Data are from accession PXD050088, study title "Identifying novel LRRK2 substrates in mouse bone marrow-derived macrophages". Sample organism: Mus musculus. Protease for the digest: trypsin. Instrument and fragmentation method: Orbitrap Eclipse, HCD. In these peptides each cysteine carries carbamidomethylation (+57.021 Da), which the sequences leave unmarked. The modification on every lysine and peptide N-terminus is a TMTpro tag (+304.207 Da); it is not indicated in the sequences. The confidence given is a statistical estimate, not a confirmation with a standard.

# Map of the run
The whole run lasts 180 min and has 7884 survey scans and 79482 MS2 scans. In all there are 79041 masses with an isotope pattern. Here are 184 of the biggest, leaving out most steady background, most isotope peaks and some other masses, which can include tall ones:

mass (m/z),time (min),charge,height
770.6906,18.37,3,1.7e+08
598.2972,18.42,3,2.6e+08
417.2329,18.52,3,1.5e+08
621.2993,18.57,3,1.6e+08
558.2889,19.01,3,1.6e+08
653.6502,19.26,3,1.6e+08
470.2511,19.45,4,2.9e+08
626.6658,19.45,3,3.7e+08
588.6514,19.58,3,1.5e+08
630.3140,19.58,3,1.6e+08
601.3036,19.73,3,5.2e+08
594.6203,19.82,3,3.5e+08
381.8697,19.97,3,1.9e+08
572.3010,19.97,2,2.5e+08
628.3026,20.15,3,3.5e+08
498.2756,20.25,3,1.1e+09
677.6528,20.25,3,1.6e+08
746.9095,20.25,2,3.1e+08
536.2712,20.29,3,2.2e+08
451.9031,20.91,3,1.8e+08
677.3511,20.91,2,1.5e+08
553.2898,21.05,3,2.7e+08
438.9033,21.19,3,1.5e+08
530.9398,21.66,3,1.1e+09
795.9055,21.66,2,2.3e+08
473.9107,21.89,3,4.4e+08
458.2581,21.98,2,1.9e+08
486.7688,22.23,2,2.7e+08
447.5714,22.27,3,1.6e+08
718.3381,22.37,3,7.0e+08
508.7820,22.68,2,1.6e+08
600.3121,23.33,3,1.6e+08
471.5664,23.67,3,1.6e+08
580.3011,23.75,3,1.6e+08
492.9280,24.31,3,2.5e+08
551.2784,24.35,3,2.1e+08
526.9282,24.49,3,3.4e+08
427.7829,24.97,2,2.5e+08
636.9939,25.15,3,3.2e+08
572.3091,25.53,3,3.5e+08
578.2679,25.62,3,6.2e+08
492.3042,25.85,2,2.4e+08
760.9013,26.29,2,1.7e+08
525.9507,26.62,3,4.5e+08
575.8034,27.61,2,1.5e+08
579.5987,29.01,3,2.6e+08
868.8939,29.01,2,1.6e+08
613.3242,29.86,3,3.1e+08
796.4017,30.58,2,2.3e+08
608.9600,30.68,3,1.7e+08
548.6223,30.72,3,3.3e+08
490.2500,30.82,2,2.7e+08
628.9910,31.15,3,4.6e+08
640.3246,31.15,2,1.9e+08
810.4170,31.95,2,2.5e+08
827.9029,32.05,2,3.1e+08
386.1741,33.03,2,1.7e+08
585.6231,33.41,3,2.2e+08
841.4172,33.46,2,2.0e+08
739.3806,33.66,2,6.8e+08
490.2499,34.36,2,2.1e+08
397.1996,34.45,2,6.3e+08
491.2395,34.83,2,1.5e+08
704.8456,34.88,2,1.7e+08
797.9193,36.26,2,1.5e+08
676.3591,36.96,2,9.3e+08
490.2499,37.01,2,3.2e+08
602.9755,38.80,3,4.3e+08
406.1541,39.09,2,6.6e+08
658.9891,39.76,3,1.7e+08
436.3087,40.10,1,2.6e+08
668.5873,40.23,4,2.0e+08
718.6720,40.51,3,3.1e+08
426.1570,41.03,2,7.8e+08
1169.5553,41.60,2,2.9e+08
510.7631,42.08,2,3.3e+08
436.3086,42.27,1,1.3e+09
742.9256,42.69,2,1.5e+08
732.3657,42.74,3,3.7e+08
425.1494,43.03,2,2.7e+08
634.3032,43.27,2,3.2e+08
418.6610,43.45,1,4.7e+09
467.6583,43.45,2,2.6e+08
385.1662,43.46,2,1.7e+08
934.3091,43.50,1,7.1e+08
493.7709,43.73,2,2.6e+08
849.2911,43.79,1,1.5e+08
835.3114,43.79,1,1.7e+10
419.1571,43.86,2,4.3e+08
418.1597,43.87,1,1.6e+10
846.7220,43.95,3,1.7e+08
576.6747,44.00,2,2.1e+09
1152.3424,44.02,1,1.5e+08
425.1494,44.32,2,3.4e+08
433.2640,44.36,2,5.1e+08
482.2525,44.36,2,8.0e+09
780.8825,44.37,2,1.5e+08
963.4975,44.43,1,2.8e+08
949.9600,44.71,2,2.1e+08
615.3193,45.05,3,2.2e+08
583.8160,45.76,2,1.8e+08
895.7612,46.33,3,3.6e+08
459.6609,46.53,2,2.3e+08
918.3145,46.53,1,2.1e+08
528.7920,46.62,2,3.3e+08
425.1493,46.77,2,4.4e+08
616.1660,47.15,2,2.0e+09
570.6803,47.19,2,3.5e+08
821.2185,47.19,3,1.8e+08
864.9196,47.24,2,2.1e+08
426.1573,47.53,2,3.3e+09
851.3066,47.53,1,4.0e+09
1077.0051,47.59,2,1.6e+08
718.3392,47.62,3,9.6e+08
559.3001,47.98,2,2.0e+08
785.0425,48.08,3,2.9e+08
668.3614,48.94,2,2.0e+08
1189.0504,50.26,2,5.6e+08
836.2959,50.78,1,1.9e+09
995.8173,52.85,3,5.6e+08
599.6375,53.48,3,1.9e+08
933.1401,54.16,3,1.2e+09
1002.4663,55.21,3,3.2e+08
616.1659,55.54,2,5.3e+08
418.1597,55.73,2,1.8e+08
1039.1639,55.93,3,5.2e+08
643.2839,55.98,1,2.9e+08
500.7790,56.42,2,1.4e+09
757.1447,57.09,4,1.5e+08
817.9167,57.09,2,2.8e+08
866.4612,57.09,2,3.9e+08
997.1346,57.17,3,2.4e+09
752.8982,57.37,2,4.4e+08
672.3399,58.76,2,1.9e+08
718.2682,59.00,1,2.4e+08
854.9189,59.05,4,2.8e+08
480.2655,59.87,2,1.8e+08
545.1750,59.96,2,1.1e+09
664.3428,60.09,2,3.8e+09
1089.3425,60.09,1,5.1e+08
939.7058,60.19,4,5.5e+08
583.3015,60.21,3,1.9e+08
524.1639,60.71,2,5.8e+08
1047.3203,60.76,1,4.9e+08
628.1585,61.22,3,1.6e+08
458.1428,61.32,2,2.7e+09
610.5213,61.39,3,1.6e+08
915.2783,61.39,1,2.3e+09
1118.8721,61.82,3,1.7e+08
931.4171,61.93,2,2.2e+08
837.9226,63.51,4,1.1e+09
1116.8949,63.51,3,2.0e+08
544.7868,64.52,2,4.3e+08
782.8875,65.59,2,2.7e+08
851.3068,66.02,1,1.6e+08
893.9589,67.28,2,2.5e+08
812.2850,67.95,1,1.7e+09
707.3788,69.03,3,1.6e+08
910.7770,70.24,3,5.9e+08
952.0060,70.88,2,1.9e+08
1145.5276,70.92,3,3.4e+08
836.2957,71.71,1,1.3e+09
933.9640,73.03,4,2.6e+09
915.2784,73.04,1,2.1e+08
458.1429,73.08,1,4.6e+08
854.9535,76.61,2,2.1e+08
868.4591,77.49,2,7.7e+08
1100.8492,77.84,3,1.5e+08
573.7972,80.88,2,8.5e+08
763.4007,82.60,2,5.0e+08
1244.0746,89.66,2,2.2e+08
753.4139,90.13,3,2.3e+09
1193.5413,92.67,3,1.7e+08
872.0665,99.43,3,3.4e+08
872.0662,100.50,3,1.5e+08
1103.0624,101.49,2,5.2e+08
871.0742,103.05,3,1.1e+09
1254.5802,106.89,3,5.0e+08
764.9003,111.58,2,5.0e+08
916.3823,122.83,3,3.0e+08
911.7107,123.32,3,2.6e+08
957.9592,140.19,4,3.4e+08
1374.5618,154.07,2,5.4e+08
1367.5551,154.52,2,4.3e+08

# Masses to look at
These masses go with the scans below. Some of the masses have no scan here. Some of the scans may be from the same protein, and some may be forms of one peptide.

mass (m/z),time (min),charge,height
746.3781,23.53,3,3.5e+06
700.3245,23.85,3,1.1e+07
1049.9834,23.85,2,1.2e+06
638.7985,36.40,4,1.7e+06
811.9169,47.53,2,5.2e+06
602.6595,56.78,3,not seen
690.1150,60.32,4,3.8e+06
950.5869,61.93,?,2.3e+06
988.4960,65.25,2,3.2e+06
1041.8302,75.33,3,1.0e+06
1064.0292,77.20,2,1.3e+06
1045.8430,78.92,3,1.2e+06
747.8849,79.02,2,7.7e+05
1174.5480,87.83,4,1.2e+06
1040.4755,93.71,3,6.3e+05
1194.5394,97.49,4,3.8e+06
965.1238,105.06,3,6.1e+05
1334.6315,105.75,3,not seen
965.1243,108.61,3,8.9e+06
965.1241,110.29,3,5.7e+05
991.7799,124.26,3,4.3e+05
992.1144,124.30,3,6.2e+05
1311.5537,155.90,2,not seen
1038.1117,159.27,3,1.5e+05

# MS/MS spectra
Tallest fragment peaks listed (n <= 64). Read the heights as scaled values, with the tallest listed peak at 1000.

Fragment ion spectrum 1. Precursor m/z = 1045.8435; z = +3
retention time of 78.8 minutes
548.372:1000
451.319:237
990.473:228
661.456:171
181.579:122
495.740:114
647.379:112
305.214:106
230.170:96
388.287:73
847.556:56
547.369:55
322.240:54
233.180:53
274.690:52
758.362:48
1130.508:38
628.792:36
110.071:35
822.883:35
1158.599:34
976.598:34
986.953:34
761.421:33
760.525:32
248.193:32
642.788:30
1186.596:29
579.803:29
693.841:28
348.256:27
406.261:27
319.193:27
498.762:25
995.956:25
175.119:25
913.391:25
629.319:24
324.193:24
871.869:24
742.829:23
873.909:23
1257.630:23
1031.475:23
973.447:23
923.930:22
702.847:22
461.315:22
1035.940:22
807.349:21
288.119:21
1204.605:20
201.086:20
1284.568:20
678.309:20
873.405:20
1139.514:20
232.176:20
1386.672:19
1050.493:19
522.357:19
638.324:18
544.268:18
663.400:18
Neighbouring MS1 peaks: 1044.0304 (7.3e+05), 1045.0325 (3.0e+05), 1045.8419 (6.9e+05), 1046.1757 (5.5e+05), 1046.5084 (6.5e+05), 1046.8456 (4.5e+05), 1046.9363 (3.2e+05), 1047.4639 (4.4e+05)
Candidate: RADNCS(+79.97)PVAEEETTGSAESVLPK
Conf.: near certain
Peaks accounted for:
- 451.319: y1
- 548.372: y2
- 274.690: y2(2+)
- 661.456: y3
- 760.525: y4
- 847.556: y5
- 976.598: y6
- 461.315: b1
- 647.379: b3
- 324.193: b3(2+)
- 761.421: b4
- 1284.568: b8
- 642.788: b8(2+)
- 678.309: b9(2+)
- 742.829: b10(2+)
- 807.349: b11(2+)
- 871.869: b12(2+)
- 990.473: b6-H3PO4
- 495.740: b6-H3PO4(2+)
- 544.268: b7-H3PO4(2+)
- 1186.596: b8-H3PO4
- 1257.630: b9-H3PO4
- 629.319: b9-H3PO4(2+)
- 1386.672: b10-H3PO4
- 693.841: b10-H3PO4(2+)
- 758.362: b11-H3PO4(2+)
- 822.883: b12-H3PO4(2+)
- 873.405: b13-H3PO4(2+)
- 913.391: b13-H2O(2+)
- 923.930: b14-H3PO4(2+)
- 995.956: b16-H3PO4(2+)
- 1035.940: b16-H2O(2+)
- 1031.475: b17-H3PO4(2+)
- 1139.514: b19-H3PO4(2+)
- 201.086: int(AE)
- 288.119: int(SAE)
- 305.214: intact tag
- 873.909: b13-H3PO4(2+) isotope

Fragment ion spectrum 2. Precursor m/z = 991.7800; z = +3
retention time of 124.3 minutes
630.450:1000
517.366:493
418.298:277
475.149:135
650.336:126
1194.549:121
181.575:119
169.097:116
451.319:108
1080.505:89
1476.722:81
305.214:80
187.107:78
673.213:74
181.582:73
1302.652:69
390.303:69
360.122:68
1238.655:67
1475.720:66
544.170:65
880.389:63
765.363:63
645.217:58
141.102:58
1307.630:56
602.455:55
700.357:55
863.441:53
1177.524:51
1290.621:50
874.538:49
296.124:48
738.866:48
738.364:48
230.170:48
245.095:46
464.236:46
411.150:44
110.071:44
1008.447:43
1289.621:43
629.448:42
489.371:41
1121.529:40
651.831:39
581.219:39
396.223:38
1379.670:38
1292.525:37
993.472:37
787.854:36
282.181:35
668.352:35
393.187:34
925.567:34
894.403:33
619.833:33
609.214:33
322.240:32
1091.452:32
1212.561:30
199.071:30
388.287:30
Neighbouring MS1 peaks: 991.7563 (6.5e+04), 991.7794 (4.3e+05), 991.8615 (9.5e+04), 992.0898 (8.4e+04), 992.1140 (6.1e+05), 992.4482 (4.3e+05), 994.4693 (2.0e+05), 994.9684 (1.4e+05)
Candidate: LVLPM(+15.99)DDS(+79.97)EPALNSLDDTRHS(+79.97)PA
Conf.: very likely
Other contenders: LVLPM(+15.99)DDS(+79.97)EPALNSLDDT(+79.97)RHSPA - long shot
Peaks accounted for under the best match:
- 187.107: y2
- 1091.452: y9
- 1292.525: y11
- 418.298: b1
- 517.366: b2
- 630.450: b3
- 874.538: b5
- 169.097: y2-H2O
- 393.187: y4-H3PO4
- 650.336: y6-H3PO4
- 765.363: y7-H3PO4
- 880.389: y8-H3PO4
- 993.472: y9-H3PO4
- 1080.505: y10-H3PO4
- 1194.549: y11-H3PO4
- 1307.630: y12-H3PO4
- 1475.720: y14-H3PO4
- 738.364: y14-H3PO4(2+)
- 925.567: b6-CH4SO
- 1302.652: b9-H3PO4
- 390.303: a1
- 489.371: a2
- 602.455: a3
- 245.095: int(PM(+15.99))
- 282.181: int(PAL)
- 360.122: int(PM(+15.99)D)
- 396.223: int(PALN)
- 475.149: int(PM(+15.99)DD)
- 110.071: imm. H
- 305.214: intact tag
- 738.866: y14-H3PO4(2+) isotope
- 1476.722: y14-H3PO4 isotope

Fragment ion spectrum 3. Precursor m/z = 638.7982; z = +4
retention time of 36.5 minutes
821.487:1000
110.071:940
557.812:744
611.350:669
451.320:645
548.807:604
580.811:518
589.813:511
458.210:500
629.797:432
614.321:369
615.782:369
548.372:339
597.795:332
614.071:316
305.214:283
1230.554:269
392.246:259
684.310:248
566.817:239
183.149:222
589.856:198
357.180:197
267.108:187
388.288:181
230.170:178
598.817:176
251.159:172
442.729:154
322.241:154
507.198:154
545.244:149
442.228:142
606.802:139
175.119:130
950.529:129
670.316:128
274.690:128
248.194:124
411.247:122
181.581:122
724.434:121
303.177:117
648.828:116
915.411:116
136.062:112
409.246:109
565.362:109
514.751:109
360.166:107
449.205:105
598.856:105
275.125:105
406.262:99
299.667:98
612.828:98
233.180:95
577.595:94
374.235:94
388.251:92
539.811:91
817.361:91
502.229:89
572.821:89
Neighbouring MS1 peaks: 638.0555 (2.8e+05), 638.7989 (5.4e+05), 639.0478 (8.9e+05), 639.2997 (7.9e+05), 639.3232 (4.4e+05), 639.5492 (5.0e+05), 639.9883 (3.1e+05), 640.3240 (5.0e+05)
Candidate: SHS(+79.97)DSDLSDHHEPICK
Conf.: very likely
Other contenders: S(+79.97)HSDSDLSDHHEPICK - long shot
Peaks accounted for under the best match:
- 451.320: y1
- 611.350: y2
- 724.434: y3
- 821.487: y4
- 411.247: y4(2+)
- 950.529: y5
- 612.828: y7(2+)
- 392.246: b1
- 507.198: b6(2+)
- 299.667: b3-H3PO4(2+)
- 357.180: b4-H3PO4(2+)
- 915.411: b6-H3PO4
- 458.210: b6-H3PO4(2+)
- 514.751: b7-H3PO4(2+)
- 1230.554: b9-H3PO4
- 615.782: b9-H3PO4(2+)
- 684.310: b10-H3PO4(2+)
- 817.361: b12-H3PO4(2+)
- 267.108: int(HE)
- 275.125: int(HH)
- 110.071: imm. H
- 305.214: intact tag

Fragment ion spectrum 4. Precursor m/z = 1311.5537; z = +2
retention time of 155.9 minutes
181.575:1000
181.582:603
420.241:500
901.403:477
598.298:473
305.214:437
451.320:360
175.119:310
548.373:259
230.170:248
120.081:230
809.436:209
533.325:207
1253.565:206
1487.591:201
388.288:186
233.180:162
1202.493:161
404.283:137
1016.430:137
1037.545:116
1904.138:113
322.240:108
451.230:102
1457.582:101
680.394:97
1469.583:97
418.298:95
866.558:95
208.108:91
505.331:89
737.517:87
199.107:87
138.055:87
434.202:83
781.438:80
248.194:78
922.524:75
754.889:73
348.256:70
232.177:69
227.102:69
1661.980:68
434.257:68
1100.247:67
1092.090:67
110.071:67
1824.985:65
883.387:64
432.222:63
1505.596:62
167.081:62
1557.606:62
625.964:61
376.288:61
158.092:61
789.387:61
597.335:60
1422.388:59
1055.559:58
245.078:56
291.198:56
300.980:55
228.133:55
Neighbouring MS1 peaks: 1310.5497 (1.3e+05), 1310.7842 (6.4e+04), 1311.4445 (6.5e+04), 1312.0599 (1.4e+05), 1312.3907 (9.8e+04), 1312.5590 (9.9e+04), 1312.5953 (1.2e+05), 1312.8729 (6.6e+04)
Candidate: DLFELDS(+79.97)SEGEDSTDFFER
Conf.: likely
Other contenders: DLFELDSS(+79.97)EGEDSTDFFER - long shot
Peaks accounted for under the best match:
- 175.119: y1
- 451.230: y3
- 598.298: y4
- 901.403: y7
- 1016.430: y8
- 1202.493: y10
- 420.241: b1
- 533.325: b2
- 680.394: b3
- 809.436: b4
- 922.524: b5
- 1037.545: b6
- 158.092: y1-NH3
- 434.202: y3-NH3
- 883.387: y7-H2O
- 1487.591: y13-H3PO4
- 505.331: a2
- 781.438: a4
- 120.081: imm. F
- 305.214: intact tag

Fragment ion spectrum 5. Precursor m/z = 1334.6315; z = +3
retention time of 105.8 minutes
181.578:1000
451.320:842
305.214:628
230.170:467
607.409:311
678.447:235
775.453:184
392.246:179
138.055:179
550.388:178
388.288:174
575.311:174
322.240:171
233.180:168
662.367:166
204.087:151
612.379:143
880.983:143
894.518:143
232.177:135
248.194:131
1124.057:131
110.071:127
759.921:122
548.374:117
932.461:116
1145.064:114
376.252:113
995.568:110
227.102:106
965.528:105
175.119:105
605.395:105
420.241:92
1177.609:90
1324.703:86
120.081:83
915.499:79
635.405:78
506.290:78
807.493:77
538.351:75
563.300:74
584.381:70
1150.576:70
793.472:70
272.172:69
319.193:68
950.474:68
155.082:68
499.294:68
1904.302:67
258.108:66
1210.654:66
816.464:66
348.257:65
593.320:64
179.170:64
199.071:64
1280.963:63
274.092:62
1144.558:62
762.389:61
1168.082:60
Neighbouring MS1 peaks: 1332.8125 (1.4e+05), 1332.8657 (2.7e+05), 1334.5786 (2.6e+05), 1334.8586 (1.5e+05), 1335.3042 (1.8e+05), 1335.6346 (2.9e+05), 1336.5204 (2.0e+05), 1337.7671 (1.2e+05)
Candidate: SNS(+79.97)LEDEEGRGGNM(+15.99)LVFVDVENTNTSEAGVK
Conf.: likely
Other contenders: SNSLEDEEGRGGNM(+15.99)LVFVDVENT(+79.97)NTSEAGVK - long shot
Peaks accounted for under the best match:
- 451.320: y1
- 550.388: y2
- 607.409: y3
- 678.447: y4
- 807.493: y5
- 894.518: y6
- 995.568: y7
- 1210.654: y9
- 1324.703: y10
- 392.246: b1
- 506.290: b2
- 575.311: b3-H3PO4
- 932.461: b6-H3PO4
- 258.108: int(EAG)
- 120.081: imm. F
- 305.214: intact tag

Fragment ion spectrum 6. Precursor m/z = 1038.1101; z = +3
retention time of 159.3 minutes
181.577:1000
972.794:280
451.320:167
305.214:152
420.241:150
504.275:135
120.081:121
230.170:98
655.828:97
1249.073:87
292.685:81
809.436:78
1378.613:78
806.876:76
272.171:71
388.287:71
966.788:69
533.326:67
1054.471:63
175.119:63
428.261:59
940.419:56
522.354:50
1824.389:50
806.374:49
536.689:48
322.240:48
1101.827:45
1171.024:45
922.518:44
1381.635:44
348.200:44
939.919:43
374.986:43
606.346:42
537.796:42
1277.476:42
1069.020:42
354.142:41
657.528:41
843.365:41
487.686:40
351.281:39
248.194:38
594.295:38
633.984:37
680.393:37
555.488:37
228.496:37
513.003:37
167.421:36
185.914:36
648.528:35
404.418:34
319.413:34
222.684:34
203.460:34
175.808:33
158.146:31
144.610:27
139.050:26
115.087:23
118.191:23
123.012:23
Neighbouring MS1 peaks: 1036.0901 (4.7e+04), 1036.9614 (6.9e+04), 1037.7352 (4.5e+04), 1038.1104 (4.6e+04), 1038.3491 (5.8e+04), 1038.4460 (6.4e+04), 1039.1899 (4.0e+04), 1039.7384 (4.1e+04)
Candidate: DLFELDS(+79.97)S(+79.97)EGEDSTDFFERGVPR selected as M+1
Conf.: near certain
Peaks accounted for:
- 175.119: y1
- 272.171: y2
- 428.261: y4
- 292.685: y5(2+)
- 504.275: y8(2+)
- 655.828: y11(2+)
- 806.374: y14(2+)
- 420.241: b1
- 533.326: b2
- 680.393: b3
- 809.436: b4
- 922.518: b5
- 348.200: y6-H2O(2+)
- 120.081: imm. F
- 305.214: intact tag
- 806.876: y14(2+) isotope

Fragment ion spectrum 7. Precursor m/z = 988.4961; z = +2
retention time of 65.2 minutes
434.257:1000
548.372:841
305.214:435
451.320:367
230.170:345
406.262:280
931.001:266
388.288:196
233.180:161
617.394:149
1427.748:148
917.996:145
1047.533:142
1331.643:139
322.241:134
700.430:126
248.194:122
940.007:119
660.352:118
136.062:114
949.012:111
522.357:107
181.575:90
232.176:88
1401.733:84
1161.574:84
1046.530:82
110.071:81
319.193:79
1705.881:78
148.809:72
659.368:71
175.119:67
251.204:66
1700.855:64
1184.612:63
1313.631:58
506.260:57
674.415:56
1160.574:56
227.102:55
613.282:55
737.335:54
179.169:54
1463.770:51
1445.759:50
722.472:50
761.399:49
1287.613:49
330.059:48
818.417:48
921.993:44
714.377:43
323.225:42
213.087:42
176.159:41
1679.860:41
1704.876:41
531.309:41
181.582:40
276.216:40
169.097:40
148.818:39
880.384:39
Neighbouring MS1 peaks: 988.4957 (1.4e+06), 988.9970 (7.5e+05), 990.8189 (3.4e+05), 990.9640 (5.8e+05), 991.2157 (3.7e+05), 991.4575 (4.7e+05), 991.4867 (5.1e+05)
Candidate: EPETGLDNTS(+79.97)PK
Conf.: near certain
Peaks accounted for:
- 451.320: y1
- 548.372: y2
- 434.257: b1
- 531.309: b2
- 660.352: b3
- 761.399: b4
- 818.417: b5
- 1046.530: b7
- 1160.574: b8
- 617.394: y3-H3PO4
- 406.262: a1
- 613.282: int(PETGLD)
- 305.214: intact tag

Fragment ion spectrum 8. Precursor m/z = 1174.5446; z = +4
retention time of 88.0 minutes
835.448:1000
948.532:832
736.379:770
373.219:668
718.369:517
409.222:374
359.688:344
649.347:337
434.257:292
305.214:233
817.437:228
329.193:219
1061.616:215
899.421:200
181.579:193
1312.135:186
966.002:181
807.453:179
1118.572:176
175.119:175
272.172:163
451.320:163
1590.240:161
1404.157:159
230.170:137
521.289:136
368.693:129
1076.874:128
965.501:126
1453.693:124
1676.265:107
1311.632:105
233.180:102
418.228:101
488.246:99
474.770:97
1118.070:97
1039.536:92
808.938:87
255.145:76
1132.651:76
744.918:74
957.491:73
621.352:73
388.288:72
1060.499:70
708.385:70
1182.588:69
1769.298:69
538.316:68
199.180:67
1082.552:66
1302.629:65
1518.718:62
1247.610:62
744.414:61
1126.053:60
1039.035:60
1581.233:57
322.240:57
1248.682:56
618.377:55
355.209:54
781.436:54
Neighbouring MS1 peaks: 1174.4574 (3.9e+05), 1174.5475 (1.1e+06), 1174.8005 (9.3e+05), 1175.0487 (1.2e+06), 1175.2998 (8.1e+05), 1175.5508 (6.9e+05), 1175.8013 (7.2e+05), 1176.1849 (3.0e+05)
Candidate: ESQSVLIADGDGS(+79.97)EVSDEEEASFPSEERKPGAGEDTPR
Conf.: toss-up
Other contenders: ESQSVLIADGDGSEVS(+79.97)DEEEASFPSEERKPGAGEDTPR - toss-up
Peaks accounted for under the best match:
- 175.119: y1
- 272.172: y2
- 373.219: y3
- 488.246: y4
- 899.421: y9
- 744.414: y11(2+)
- 808.938: y12(2+)
- 965.501: y15(2+)
- 1039.035: y16(2+)
- 1082.552: y17(2+)
- 1118.070: y18(2+)
- 1182.588: y19(2+)
- 1311.632: y21(2+)
- 434.257: b1
- 521.289: b2
- 649.347: b3
- 736.379: b4
- 835.448: b5
- 948.532: b6
- 1061.616: b7
- 1132.651: b8
- 255.145: y2-NH3
- 355.209: y3-H2O
- 1302.629: y21-H2O(2+)
- 1404.157: y23-NH3(2+)
- 1453.693: y24-NH3(2+)
- 718.369: b4-H2O
- 817.437: b5-H2O
- 621.352: a3
- 708.385: a4
- 807.453: a5
- 305.214: intact tag
- 744.918: y11(2+) isotope
- 966.002: y15(2+) isotope
- 1039.536: y16(2+) isotope
- 1118.572: y18(2+) isotope
- 1312.135: y21(2+) isotope

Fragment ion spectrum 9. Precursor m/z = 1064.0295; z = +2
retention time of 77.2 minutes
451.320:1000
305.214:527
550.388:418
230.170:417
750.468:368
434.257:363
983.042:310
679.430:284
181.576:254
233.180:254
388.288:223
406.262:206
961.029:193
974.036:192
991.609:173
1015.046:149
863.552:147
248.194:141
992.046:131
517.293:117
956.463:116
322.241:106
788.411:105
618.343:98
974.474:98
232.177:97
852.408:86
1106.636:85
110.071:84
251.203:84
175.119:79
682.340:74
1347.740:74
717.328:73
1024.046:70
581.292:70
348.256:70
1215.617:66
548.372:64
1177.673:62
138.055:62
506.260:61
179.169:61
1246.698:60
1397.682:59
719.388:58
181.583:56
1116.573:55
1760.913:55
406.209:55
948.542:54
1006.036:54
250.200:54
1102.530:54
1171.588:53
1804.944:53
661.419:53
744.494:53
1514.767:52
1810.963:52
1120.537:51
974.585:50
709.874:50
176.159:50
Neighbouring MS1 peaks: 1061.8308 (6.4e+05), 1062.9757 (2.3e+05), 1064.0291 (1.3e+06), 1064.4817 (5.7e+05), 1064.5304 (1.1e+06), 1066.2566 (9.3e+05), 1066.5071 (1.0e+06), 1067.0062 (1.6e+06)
Candidate: EM(+15.99)TTS(+79.97)ADQIAEVK
Conf.: likely
Other contenders: EM(+15.99)TT(+79.97)SADQIAEVK - long shot
Peaks accounted for under the best match:
- 451.320: y1
- 550.388: y2
- 679.430: y3
- 750.468: y4
- 863.552: y5
- 991.609: y6
- 1106.636: y7
- 1177.673: y8
- 434.257: b1
- 581.292: b2
- 682.340: b3
- 661.419: y3-H2O
- 974.585: y6-NH3
- 1246.698: y9-H3PO4
- 1347.740: y10-H3PO4
- 517.293: b2-CH4SO
- 618.343: b3-CH4SO
- 719.388: b4-CH4SO
- 852.408: b5-H3PO4
- 406.262: a1
- 1015.046: precursor-H3PO4(2+)
- 305.214: intact tag

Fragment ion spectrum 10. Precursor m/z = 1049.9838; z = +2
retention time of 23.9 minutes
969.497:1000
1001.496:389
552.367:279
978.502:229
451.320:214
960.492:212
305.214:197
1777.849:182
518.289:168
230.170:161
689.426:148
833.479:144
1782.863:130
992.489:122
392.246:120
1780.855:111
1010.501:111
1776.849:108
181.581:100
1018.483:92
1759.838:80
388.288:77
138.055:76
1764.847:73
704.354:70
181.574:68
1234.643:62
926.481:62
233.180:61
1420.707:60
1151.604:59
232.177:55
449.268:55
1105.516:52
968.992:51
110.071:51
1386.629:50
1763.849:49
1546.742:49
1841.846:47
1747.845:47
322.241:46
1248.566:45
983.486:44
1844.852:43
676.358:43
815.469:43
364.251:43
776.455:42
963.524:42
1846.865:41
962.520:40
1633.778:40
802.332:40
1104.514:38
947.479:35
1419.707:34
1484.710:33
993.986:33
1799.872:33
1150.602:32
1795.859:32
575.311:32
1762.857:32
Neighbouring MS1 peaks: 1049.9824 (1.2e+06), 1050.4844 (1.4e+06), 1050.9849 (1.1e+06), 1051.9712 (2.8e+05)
Candidate: SGS(+79.97)GEM(+15.99)TSEGSHTK
Conf.: near certain
Peaks accounted for:
- 451.320: y1
- 552.367: y2
- 689.426: y3
- 776.455: y4
- 833.479: y5
- 962.520: y6
- 1150.602: y8
- 392.246: b1
- 449.268: b2
- 802.332: b5
- 815.469: y5-H2O
- 1419.707: y11-CH4SO
- 518.289: b3-H3PO4
- 575.311: b4-H3PO4
- 704.354: b5-H3PO4
- 364.251: a1
- 110.071: imm. H
- 305.214: intact tag
- 963.524: y6 isotope

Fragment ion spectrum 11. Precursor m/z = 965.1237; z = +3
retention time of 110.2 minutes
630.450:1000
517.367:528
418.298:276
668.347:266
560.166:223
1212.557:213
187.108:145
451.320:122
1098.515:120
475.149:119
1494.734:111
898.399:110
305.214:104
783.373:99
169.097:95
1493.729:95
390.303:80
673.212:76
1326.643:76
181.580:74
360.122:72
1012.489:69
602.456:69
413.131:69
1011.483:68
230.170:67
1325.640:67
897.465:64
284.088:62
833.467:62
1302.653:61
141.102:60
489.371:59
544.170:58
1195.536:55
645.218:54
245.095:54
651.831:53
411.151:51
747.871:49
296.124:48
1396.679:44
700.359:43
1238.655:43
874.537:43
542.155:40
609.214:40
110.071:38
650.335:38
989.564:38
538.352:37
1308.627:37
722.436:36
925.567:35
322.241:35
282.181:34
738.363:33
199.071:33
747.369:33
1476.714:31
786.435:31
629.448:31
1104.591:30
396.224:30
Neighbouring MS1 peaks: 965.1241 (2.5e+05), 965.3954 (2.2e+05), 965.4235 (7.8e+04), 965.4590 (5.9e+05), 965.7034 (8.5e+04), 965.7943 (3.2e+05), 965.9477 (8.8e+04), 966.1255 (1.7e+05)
Compared with scan 2, the neutral mass is about 79.97 Da lighter. Recurring here: that scan's b1, b2, b3, b5 and y2. Moved by the same mass: that scan's y9 to 1011.483, y11 to 1212.557.
Candidate: LVLPM(+15.99)DDS(+79.97)EPALNSLDDTRHSPA
Conf.: near certain
Peaks accounted for:
- 187.108: y2
- 668.347: y6
- 783.373: y7
- 898.399: y8
- 1011.483: y9
- 1098.515: y10
- 1212.557: y11
- 1325.640: y12
- 1396.679: y13
- 1493.729: y14
- 747.369: y14(2+)
- 418.298: b1
- 517.367: b2
- 630.450: b3
- 874.537: b5
- 989.564: b6
- 1104.591: b7
- 169.097: y2-H2O
- 650.335: y6-H2O
- 1195.536: y11-NH3
- 1476.714: y14-NH3
- 738.363: y14-H2O(2+)
- 925.567: b6-CH4SO
- 1302.653: b9-H3PO4
- 390.303: a1
- 489.371: a2
- 602.456: a3
- 245.095: int(PM(+15.99))
- 282.181: int(PAL)
- 360.122: int(PM(+15.99)D)
- 396.224: int(PALN)
- 475.149: int(PM(+15.99)DD)
- 110.071: imm. H
- 305.214: intact tag
- 747.871: y14(2+) isotope
- 1012.489: y9 isotope
- 1326.643: y12 isotope
- 1494.734: y14 isotope

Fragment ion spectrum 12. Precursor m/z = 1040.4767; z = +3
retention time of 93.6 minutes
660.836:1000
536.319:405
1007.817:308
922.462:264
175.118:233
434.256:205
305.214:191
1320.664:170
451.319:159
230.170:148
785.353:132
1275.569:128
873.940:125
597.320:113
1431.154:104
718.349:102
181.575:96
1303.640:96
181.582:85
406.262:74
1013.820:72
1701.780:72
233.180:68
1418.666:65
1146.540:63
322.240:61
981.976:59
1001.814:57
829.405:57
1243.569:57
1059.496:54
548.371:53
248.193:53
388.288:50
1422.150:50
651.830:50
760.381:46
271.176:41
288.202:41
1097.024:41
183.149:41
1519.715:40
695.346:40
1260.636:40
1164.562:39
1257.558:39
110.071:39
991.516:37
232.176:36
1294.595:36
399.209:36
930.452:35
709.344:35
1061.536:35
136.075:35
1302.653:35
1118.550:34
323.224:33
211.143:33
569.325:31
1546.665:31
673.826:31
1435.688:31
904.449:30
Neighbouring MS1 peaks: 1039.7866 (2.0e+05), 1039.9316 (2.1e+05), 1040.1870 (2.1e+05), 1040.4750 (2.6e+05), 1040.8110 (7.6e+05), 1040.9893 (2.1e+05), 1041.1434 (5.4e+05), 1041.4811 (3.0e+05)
Candidate: EYYST(+79.97)ESEPLTN(+0.98)GGQRPSSDTFLR
Conf.: very likely
Peaks accounted for:
- 175.118: y1
- 288.202: y2
- 536.319: y4
- 922.462: y8
- 1320.664: y12
- 660.836: y12(2+)
- 1435.688: y13
- 718.349: y13(2+)
- 873.940: y16(2+)
- 981.976: y18(2+)
- 434.256: b1
- 597.320: b2
- 760.381: b3
- 271.176: y2-NH3
- 904.449: y8-H2O
- 1061.536: y9-NH3
- 1302.653: y12-H2O
- 1303.640: y12-NH3
- 651.830: y12-H2O(2+)
- 1418.666: y13-NH3
- 709.344: y13-H2O(2+)
- 1519.715: y14-NH3
- 1294.595: y23-H3PO4(2+)
- 829.405: b4-H2O
- 930.452: b5-H3PO4
- 1059.496: b6-H3PO4
- 1275.569: b8-H3PO4
- 1701.780: b12-H3PO4
- 1243.569: b20-H3PO4(2+)
- 406.262: a1
- 569.325: a2
- 1007.817: precursor-H3PO4(3+)
- 183.149: int(PL-CO)
- 211.143: int(PL)
- 399.209: int(GGQR)
- 136.075: imm. Y
- 305.214: intact tag

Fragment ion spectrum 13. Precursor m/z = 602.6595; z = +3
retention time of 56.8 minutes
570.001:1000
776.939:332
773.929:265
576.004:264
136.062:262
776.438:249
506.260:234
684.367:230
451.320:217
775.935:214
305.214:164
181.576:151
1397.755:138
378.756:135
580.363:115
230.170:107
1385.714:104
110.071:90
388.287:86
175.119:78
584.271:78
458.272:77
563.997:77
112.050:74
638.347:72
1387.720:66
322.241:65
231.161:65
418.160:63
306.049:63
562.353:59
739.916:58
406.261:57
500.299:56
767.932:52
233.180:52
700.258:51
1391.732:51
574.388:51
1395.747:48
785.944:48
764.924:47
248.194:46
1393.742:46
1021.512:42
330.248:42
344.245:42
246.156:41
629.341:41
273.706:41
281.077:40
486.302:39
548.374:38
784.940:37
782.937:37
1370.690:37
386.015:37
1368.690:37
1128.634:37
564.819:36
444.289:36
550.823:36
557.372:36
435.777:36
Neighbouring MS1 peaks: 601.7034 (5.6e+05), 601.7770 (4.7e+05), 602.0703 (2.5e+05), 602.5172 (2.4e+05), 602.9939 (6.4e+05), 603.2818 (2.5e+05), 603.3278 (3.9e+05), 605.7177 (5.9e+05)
Candidate: RLLS(+79.97)NEEEK
Conf.: near certain
Peaks accounted for:
- 451.320: y1
- 580.363: y2
- 231.161: b1(2+)
- 344.245: b3(2+)
- 562.353: y2-H2O
- 1021.512: y6-H3PO4
- 557.372: b2-NH3
- 378.756: b4-H3PO4(2+)
- 435.777: b5-H3PO4(2+)
- 500.299: b6-H3PO4(2+)
- 1128.634: b7-H3PO4
- 564.819: b7-H3PO4(2+)
- 629.341: b8-H3PO4(2+)
- 570.001: precursor-H3PO4(3+)
- 305.214: intact tag

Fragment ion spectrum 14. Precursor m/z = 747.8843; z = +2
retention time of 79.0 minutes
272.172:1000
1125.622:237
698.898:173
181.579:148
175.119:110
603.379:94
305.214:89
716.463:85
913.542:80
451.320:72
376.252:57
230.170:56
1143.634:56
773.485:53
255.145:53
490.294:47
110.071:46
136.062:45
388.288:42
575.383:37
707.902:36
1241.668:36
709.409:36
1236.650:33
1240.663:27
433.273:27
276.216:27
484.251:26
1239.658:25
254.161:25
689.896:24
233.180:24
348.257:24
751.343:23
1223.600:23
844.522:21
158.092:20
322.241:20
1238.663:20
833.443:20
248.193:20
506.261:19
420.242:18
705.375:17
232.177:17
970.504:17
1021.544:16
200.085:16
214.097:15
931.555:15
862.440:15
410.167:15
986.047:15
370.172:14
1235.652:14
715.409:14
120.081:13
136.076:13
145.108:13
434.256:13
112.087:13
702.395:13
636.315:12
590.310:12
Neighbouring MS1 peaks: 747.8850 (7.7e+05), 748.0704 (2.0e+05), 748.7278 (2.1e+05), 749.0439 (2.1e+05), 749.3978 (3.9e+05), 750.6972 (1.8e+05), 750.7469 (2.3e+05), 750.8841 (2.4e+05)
Candidate: AGGLLGAS(+79.97)PDPR
Conf.: near certain
Peaks accounted for:
- 175.119: y1
- 272.172: y2
- 484.251: y4
- 376.252: b1
- 433.273: b2
- 490.294: b3
- 603.379: b4
- 716.463: b5
- 773.485: b6
- 844.522: b7
- 1223.600: b10
- 158.092: y1-NH3
- 254.161: y2-H2O
- 255.145: y2-NH3
- 370.172: y3-NH3
- 1021.544: y11-H3PO4
- 913.542: b8-H3PO4
- 1125.622: b10-H3PO4
- 348.257: a1
- 575.383: a4
- 698.898: precursor-H3PO4(2+)
- 112.087: imm. R-NH3
- 305.214: intact tag

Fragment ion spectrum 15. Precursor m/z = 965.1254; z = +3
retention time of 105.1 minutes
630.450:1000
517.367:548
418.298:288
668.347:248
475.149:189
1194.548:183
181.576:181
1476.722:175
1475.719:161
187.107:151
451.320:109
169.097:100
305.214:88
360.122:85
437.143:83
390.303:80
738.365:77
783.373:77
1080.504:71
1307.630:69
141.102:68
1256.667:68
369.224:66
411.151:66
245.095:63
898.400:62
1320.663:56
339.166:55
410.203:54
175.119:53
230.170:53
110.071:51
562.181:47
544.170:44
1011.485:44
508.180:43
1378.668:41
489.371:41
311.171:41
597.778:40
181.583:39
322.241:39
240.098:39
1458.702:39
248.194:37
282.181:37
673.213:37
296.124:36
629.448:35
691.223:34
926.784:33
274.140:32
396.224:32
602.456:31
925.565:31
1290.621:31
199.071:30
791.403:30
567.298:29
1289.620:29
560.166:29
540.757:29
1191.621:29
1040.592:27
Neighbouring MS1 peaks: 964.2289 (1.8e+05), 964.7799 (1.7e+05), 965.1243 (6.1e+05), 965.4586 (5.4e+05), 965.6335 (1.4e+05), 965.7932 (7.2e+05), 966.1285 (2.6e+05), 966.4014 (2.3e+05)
The same precursor as scan 11, but 5 min earlier. A modification may sit on another residue here, which would move the fragments between the two sites. Recurring here: scan 11's b1, b2, b3, y2, y6, y7, y8 and y9.
Candidate: LVLPM(+15.99)DDSEPALNS(+79.97)LDDTRHSPA
Conf.: near certain
Peaks accounted for:
- 187.107: y2
- 274.140: y3
- 567.298: y5
- 668.347: y6
- 783.373: y7
- 898.400: y8
- 1011.485: y9
- 418.298: b1
- 517.367: b2
- 630.450: b3
- 1191.621: b8
- 1320.663: b9
- 169.097: y2-H2O
- 1080.504: y10-H3PO4
- 540.757: y10-H3PO4(2+)
- 1194.548: y11-H3PO4
- 597.778: y11-H3PO4(2+)
- 1307.630: y12-H3PO4
- 1378.668: y13-H3PO4
- 1475.719: y14-H3PO4
- 738.365: y14-H3PO4(2+)
- 925.565: b6-CH4SO
- 1040.592: b7-CH4SO
- 1256.667: b9-CH4SO
- 390.303: a1
- 489.371: a2
- 602.456: a3
- 245.095: int(PM(+15.99))
- 282.181: int(PAL)
- 360.122: int(PM(+15.99)D)
- 396.224: int(PALN)
- 475.149: int(PM(+15.99)DD)
- 562.181: int(PM(+15.99)DDS)
- 691.223: int(PM(+15.99)DDSE)
- 110.071: imm. H
- 305.214: intact tag
- 1476.722: y14-H3PO4 isotope

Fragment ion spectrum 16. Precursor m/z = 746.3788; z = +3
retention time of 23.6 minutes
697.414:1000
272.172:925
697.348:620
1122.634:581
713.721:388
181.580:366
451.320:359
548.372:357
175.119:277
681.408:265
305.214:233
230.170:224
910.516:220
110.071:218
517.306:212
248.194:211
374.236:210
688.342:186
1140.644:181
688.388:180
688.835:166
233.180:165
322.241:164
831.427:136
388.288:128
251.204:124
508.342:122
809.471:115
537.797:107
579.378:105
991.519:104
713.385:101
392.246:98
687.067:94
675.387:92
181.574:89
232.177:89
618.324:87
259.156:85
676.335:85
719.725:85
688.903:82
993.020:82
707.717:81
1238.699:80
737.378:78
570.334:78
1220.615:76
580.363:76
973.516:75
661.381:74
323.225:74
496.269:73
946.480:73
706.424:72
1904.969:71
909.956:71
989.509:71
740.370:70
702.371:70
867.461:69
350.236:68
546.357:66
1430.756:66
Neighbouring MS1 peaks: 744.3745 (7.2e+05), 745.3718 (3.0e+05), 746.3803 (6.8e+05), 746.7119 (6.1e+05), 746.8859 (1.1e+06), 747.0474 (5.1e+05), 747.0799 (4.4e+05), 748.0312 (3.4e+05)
Candidate: SPT(+79.97)HASPQHTQTEK
Conf.: toss-up
Other contenders: S(+79.97)PTHASPQHTQTEK - long shot
Peaks accounted for under the best match:
- 451.320: y1
- 580.363: y2
- 681.408: y3
- 809.471: y4
- 910.516: y5
- 1430.756: y10
- 392.246: b1
- 867.461: b6-H3PO4
- 713.721: precursor-H3PO4(3+)
- 740.370: precursor-H2O(3+)
- 110.071: imm. H
- 305.214: intact tag

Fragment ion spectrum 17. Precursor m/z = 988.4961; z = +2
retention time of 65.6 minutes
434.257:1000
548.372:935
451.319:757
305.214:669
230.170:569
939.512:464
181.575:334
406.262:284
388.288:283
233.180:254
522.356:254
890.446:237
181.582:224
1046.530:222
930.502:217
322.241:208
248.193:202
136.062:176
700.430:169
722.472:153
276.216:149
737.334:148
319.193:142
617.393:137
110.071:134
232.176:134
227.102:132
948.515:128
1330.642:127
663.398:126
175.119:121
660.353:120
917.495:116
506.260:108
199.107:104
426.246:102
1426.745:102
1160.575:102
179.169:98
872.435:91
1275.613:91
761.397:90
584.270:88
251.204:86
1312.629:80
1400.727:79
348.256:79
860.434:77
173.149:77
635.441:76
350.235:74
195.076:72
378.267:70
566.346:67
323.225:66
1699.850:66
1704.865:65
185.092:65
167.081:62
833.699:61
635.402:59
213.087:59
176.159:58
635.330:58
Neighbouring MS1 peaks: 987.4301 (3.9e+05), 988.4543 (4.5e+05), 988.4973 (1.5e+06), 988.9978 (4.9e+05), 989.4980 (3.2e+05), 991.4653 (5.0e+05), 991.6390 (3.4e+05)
The same precursor as scan 7 and at about the same time. Shared peaks include scan 7's b1, b3, b4, b7, b8, y1 and y2.
Candidate: EPETGLDNTS(+79.97)PK
Conf.: likely
Other contenders: EPETGLDNT(+79.97)SPK - long shot
Peaks accounted for under the best match:
- 451.319: y1
- 548.372: y2
- 434.257: b1
- 660.353: b3
- 761.397: b4
- 1046.530: b7
- 1160.575: b8
- 617.393: y3-H3PO4
- 1330.642: b10-H3PO4
- 406.262: a1
- 939.512: precursor-H3PO4(2+)
- 305.214: intact tag

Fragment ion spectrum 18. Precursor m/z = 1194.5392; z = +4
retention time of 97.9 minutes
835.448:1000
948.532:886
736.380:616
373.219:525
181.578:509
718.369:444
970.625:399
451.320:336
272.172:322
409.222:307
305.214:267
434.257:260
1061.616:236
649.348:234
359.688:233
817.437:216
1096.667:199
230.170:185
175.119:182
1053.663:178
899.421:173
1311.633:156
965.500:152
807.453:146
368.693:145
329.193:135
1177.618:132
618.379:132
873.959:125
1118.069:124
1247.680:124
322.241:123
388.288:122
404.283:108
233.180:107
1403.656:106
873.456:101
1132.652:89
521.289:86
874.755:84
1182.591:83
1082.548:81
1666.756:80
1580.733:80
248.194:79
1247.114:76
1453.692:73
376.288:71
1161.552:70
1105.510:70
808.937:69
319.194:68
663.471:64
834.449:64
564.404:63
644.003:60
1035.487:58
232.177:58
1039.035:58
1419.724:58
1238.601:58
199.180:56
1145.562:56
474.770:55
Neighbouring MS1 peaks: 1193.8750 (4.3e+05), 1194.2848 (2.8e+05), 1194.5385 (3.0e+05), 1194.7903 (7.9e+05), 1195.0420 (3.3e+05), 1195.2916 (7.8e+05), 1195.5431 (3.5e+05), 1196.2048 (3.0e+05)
Candidate: ESQSVLIADGDGS(+79.97)EVS(+79.97)DEEEASFPSEERKPGAGEDTPR
Conf.: near certain
Peaks accounted for:
- 175.119: y1
- 272.172: y2
- 373.219: y3
- 899.421: y9
- 808.937: y12(2+)
- 873.456: y13(2+)
- 965.500: y15(2+)
- 644.003: y15(3+)
- 1039.035: y16(2+)
- 1082.548: y17(2+)
- 1118.069: y18(2+)
- 1182.591: y19(2+)
- 1247.114: y20(2+)
- 1311.633: y21(2+)
- 874.755: y21(3+)
- 434.257: b1
- 521.289: b2
- 649.348: b3
- 736.380: b4
- 835.448: b5
- 948.532: b6
- 1061.616: b7
- 1132.652: b8
- 1247.680: b9
- 1419.724: b11
- 1238.601: y20-NH3(2+)
- 1403.656: y23-H3PO4(2+)
- 718.369: b4-H2O
- 817.437: b5-H2O
- 807.453: a5
- 305.214: intact tag
- 873.959: y13(2+) isotope

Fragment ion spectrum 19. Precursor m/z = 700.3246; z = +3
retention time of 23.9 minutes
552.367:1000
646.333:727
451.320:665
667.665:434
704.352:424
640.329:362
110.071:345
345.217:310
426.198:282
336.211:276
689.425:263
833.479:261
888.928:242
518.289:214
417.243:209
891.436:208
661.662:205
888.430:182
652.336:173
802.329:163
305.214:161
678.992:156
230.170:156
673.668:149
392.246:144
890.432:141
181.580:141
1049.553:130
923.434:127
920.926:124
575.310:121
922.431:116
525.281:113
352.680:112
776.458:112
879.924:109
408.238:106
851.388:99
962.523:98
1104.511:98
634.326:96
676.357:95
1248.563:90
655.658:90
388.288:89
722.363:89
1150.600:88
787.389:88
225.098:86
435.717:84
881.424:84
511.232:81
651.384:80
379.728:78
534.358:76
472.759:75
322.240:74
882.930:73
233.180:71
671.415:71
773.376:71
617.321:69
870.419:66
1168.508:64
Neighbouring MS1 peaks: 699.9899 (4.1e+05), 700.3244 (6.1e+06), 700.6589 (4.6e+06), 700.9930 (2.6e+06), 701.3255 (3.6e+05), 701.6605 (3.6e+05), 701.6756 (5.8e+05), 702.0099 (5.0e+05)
The same neutral mass as scan 10, at another charge and at about the same time. Shared peaks include scan 10's b5, y1, y2, y3, y4, y5, y6 and y8.
Candidate: SGS(+79.97)GEM(+15.99)TSEGSHTK
Conf.: very likely
Peaks accounted for:
- 451.320: y1
- 552.367: y2
- 689.425: y3
- 345.217: y3(2+)
- 776.458: y4
- 833.479: y5
- 417.243: y5(2+)
- 962.523: y6
- 1049.553: y7
- 525.281: y7(2+)
- 1150.600: y8
- 392.246: b1
- 802.329: b5
- 534.358: y2-H2O
- 671.415: y3-H2O
- 336.211: y3-H2O(2+)
- 379.728: y4-H2O(2+)
- 408.238: y5-H2O(2+)
- 472.759: y6-H2O(2+)
- 518.289: b3-H3PO4
- 575.310: b4-H3PO4
- 704.352: b5-H3PO4
- 851.388: b6-H3PO4
- 1168.508: b9-H3PO4
- 667.665: precursor-H3PO4(3+)
- 678.992: precursor-CH4SO(3+)
- 225.098: int(SH)
- 110.071: imm. H
- 305.214: intact tag

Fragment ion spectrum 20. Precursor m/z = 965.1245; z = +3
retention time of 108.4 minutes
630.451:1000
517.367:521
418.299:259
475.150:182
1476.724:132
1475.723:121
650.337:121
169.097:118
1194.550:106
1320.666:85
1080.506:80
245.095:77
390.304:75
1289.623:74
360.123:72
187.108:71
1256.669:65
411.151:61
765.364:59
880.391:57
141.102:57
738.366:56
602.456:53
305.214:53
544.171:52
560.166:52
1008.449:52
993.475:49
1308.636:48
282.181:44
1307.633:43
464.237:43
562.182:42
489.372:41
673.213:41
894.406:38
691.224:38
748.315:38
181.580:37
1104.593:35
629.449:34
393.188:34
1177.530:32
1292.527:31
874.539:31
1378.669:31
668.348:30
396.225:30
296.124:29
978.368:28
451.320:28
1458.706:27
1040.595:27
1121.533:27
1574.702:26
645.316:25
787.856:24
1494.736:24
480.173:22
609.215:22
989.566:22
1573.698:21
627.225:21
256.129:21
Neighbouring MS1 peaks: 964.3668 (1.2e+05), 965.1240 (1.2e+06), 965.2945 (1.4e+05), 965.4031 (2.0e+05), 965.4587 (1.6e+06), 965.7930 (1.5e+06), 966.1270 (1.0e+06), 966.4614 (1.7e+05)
The same precursor as scan 11, but 2 min earlier. A modification may sit on another residue here, which would move the fragments between the two sites. Recurring here: scan 11's b1, b2, b3, b5, b6, b7 and y2.
Candidate: LVLPM(+15.99)DDSEPALNSLDDTRHS(+79.97)PA
Conf.: very likely
Peaks accounted for:
- 187.108: y2
- 748.315: y6
- 978.368: y8
- 1292.527: y11
- 1573.698: y14
- 418.299: b1
- 517.367: b2
- 630.451: b3
- 874.539: b5
- 989.566: b6
- 1104.593: b7
- 1320.666: b9
- 169.097: y2-H2O
- 256.129: y3-H3PO4
- 393.188: y4-H3PO4
- 650.337: y6-H3PO4
- 765.364: y7-H3PO4
- 880.391: y8-H3PO4
- 993.475: y9-H3PO4
- 1080.506: y10-H3PO4
- 1194.550: y11-H3PO4
- 1307.633: y12-H3PO4
- 1378.669: y13-H3PO4
- 1475.723: y14-H3PO4
- 738.366: y14-H3PO4(2+)
- 1040.595: b7-CH4SO
- 1256.669: b9-CH4SO
- 390.304: a1
- 489.372: a2
- 602.456: a3
- 245.095: int(PM(+15.99))
- 282.181: int(PAL)
- 360.123: int(PM(+15.99)D)
- 396.225: int(PALN)
- 475.150: int(PM(+15.99)DD)
- 562.182: int(PM(+15.99)DDS)
- 691.224: int(PM(+15.99)DDSE)
- 305.214: intact tag
- 1308.636: y12-H3PO4 isotope
- 1476.724: y14-H3PO4 isotope
- 1574.702: y14 isotope

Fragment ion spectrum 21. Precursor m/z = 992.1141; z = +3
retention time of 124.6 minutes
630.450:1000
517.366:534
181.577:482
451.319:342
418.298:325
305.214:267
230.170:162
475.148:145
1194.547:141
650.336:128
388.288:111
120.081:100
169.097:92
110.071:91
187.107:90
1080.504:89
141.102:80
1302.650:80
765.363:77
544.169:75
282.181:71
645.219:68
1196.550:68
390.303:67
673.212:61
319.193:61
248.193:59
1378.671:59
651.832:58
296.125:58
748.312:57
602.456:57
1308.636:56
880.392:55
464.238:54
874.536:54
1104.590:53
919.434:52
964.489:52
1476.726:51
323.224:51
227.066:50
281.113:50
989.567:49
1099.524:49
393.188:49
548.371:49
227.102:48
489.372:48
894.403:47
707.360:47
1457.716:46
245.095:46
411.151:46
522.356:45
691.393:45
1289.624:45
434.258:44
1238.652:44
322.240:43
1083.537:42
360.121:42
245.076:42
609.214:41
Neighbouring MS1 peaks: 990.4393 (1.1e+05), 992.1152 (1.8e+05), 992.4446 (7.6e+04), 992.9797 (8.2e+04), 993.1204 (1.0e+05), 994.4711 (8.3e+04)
Candidate: LVLPM(+15.99)DDS(+79.97)EPALNSLDDTRHS(+79.97)PA selected as M+1
Conf.: very likely
Peaks accounted for:
- 187.107: y2
- 748.312: y6
- 418.298: b1
- 517.366: b2
- 630.450: b3
- 874.536: b5
- 989.567: b6
- 1104.590: b7
- 169.097: y2-H2O
- 393.188: y4-H3PO4
- 650.336: y6-H3PO4
- 765.363: y7-H3PO4
- 880.392: y8-H3PO4
- 1080.504: y10-H3PO4
- 1194.547: y11-H3PO4
- 1378.671: y13-H3PO4
- 1302.650: b9-H3PO4
- 390.303: a1
- 489.372: a2
- 602.456: a3
- 227.102: int(EP)
- 245.095: int(PM(+15.99))
- 282.181: int(PAL)
- 360.121: int(PM(+15.99)D)
- 475.148: int(PM(+15.99)DD)
- 110.071: imm. H
- 305.214: intact tag

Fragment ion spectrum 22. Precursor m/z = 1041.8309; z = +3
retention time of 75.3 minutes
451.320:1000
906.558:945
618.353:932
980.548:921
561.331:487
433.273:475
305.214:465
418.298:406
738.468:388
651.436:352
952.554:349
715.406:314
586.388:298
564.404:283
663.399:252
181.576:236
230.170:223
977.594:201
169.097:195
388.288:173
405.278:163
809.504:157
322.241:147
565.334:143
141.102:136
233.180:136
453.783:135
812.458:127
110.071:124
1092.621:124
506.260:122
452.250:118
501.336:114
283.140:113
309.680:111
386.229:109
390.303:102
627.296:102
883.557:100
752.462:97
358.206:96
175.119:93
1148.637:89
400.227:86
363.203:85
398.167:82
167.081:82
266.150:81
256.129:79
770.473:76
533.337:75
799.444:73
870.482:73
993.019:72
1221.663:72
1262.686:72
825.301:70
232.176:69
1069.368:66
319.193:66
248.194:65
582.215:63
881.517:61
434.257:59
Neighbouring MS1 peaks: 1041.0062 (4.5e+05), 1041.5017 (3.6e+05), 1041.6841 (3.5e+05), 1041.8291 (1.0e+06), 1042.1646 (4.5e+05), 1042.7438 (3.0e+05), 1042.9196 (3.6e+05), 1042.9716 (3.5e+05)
Candidate: QQGPPPAPANDS(+79.97)DNEEDAPASSLK
Conf.: near certain
Peaks accounted for:
- 451.320: y1
- 564.404: y2
- 651.436: y3
- 738.468: y4
- 809.504: y5
- 906.558: y6
- 453.783: y6(2+)
- 977.594: y7
- 1092.621: y8
- 1221.663: y9
- 433.273: b1
- 561.331: b2
- 618.353: b3
- 715.406: b4
- 812.458: b5
- 980.548: b7
- 1148.637: b9
- 1262.686: b10
- 405.278: a1
- 533.337: a2
- 952.554: a7
- 141.102: int(PA-CO)
- 169.097: int(PA)
- 256.129: int(PAS)
- 266.150: int(PPA)
- 283.140: int(QGP)
- 363.203: int(PPPA)
- 398.167: int(PAND)
- 305.214: intact tag

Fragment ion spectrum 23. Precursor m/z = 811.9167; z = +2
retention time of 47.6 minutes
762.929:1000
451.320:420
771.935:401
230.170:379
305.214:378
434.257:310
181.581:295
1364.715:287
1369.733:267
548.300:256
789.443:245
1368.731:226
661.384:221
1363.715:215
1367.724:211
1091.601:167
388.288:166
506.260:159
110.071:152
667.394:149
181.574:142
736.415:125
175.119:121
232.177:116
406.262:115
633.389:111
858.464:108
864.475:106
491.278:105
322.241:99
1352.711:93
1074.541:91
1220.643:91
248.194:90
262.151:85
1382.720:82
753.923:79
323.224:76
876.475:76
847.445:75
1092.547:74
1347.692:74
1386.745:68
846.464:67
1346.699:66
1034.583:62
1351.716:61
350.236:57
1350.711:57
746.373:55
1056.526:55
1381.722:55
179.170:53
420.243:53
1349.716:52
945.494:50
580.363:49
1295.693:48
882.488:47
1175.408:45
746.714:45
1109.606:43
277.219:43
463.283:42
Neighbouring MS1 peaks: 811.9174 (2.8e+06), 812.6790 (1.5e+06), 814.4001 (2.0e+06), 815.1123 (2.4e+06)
Candidate: EGGIQS(+79.97)SEK
Conf.: very likely
Other contenders: EGGIQSS(+79.97)EK - long shot
Peaks accounted for under the best match:
- 451.320: y1
- 580.363: y2
- 667.394: y3
- 434.257: b1
- 491.278: b2
- 548.300: b3
- 661.384: b4
- 789.443: b5
- 736.415: y4-H3PO4
- 864.475: y5-H3PO4
- 1034.583: y7-H3PO4
- 1091.601: y8-H3PO4
- 858.464: b6-H3PO4
- 945.494: b7-H3PO4
- 1074.541: b8-H3PO4
- 406.262: a1
- 463.283: a2
- 633.389: a4
- 762.929: precursor-H3PO4(2+)
- 305.214: intact tag

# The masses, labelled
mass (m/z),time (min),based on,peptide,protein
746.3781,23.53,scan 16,SPT(+79.97)HASPQHTQTEK (site uncertain),Bltp3b
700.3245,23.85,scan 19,SGS(+79.97)GEM(+15.99)TSEGSHTK,Bltp3b
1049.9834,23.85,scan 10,SGS(+79.97)GEM(+15.99)TSEGSHTK,Bltp3b
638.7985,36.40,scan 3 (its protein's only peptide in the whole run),SHS(+79.97)DSDLSDHHEPICK (site uncertain),Ssh2 (rests on one peptide)
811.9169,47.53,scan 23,EGGIQS(+79.97)SEK (site uncertain),Trappc8
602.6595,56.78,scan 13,RLLS(+79.97)NEEEK,Gak
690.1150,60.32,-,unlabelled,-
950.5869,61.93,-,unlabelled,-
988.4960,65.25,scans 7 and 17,EPETGLDNTS(+79.97)PK,Gak
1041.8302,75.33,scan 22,QQGPPPAPANDS(+79.97)DNEEDAPASSLK,Tanc1
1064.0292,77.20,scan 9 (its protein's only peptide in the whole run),EM(+15.99)TTS(+79.97)ADQIAEVK (site uncertain),Ssh2 (rests on one peptide)
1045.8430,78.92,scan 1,RADNCS(+79.97)PVAEEETTGSAESVLPK,Tanc1
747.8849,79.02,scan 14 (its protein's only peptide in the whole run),AGGLLGAS(+79.97)PDPR,Derpc (rests on one peptide)
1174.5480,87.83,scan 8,ESQSVLIADGDGS(+79.97)EVSDEEEASFPSEERKPGAGEDTPR (site uncertain),Gak
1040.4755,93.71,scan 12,EYYST(+79.97)ESEPLTN(+0.98)GGQRPSSDTFLR,Bltp3b
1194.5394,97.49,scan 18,ESQSVLIADGDGS(+79.97)EVS(+79.97)DEEEASFPSEERKPGAGEDTPR,Gak
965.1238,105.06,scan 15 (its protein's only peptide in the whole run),LVLPM(+15.99)DDSEPALNS(+79.97)LDDTRHSPA,Slc9a6 (rests on one peptide)
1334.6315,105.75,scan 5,SNS(+79.97)LEDEEGRGGNM(+15.99)LVFVDVENTNTSEAGVK (site uncertain),Trappc8
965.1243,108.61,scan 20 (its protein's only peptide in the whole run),LVLPM(+15.99)DDSEPALNSLDDTRHS(+79.97)PA,Slc9a6 (rests on one peptide)
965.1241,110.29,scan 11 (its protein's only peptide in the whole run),LVLPM(+15.99)DDS(+79.97)EPALNSLDDTRHSPA,Slc9a6 (rests on one peptide)
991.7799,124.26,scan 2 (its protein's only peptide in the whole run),LVLPM(+15.99)DDS(+79.97)EPALNSLDDTRHS(+79.97)PA (site uncertain),Slc9a6 (rests on one peptide)
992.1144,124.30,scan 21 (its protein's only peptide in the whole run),LVLPM(+15.99)DDS(+79.97)EPALNSLDDTRHS(+79.97)PA selected as M+1,Slc9a6 (rests on one peptide)
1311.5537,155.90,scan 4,DLFELDS(+79.97)SEGEDSTDFFER (site uncertain),Noc2l
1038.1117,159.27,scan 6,DLFELDS(+79.97)S(+79.97)EGEDSTDFFERGVPR selected as M+1,Noc2l

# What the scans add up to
- Scans 1 and 22: 2 peptides of Protein TANC1 (Tanc1, Q0VGY8). These scans cover residues 262-284 and 1425-1448 of its 1856 residues.
- Scans 3 and 9: 2 peptides of Protein phosphatase Slingshot homolog 2 (Ssh2, Q5SW75). These scans cover residues 459-474 and 483-495 of its 1423 residues.
- Scans 4 and 6: 2 peptides of NOC2 like nucleolar associated transcriptional repressor (Noc2l, J3QK52). These scans cover residues 670-692 of its 750 residues.
- Scans 5 and 23: 2 peptides of Trafficking protein particle complex 8 (Trappc8, A0A286YCX6). These scans cover residues 1088-1118 and 1167-1175 of its 1437 residues.
- Scans 7, 8, 13, 17 and 18: 3 peptides of Cyclin-G-associated kinase (Gak, Q99KY4). These scans cover residues 70-78 and 800-849 of its 1305 residues.
- Scans 10, 12, 16 and 19: 3 peptides of Bridge-like lipid transfer protein family member 3B (Bltp3b, A2RSJ4). These scans cover residues 418-431, 771-794 and 986-999 of its 1457 residues.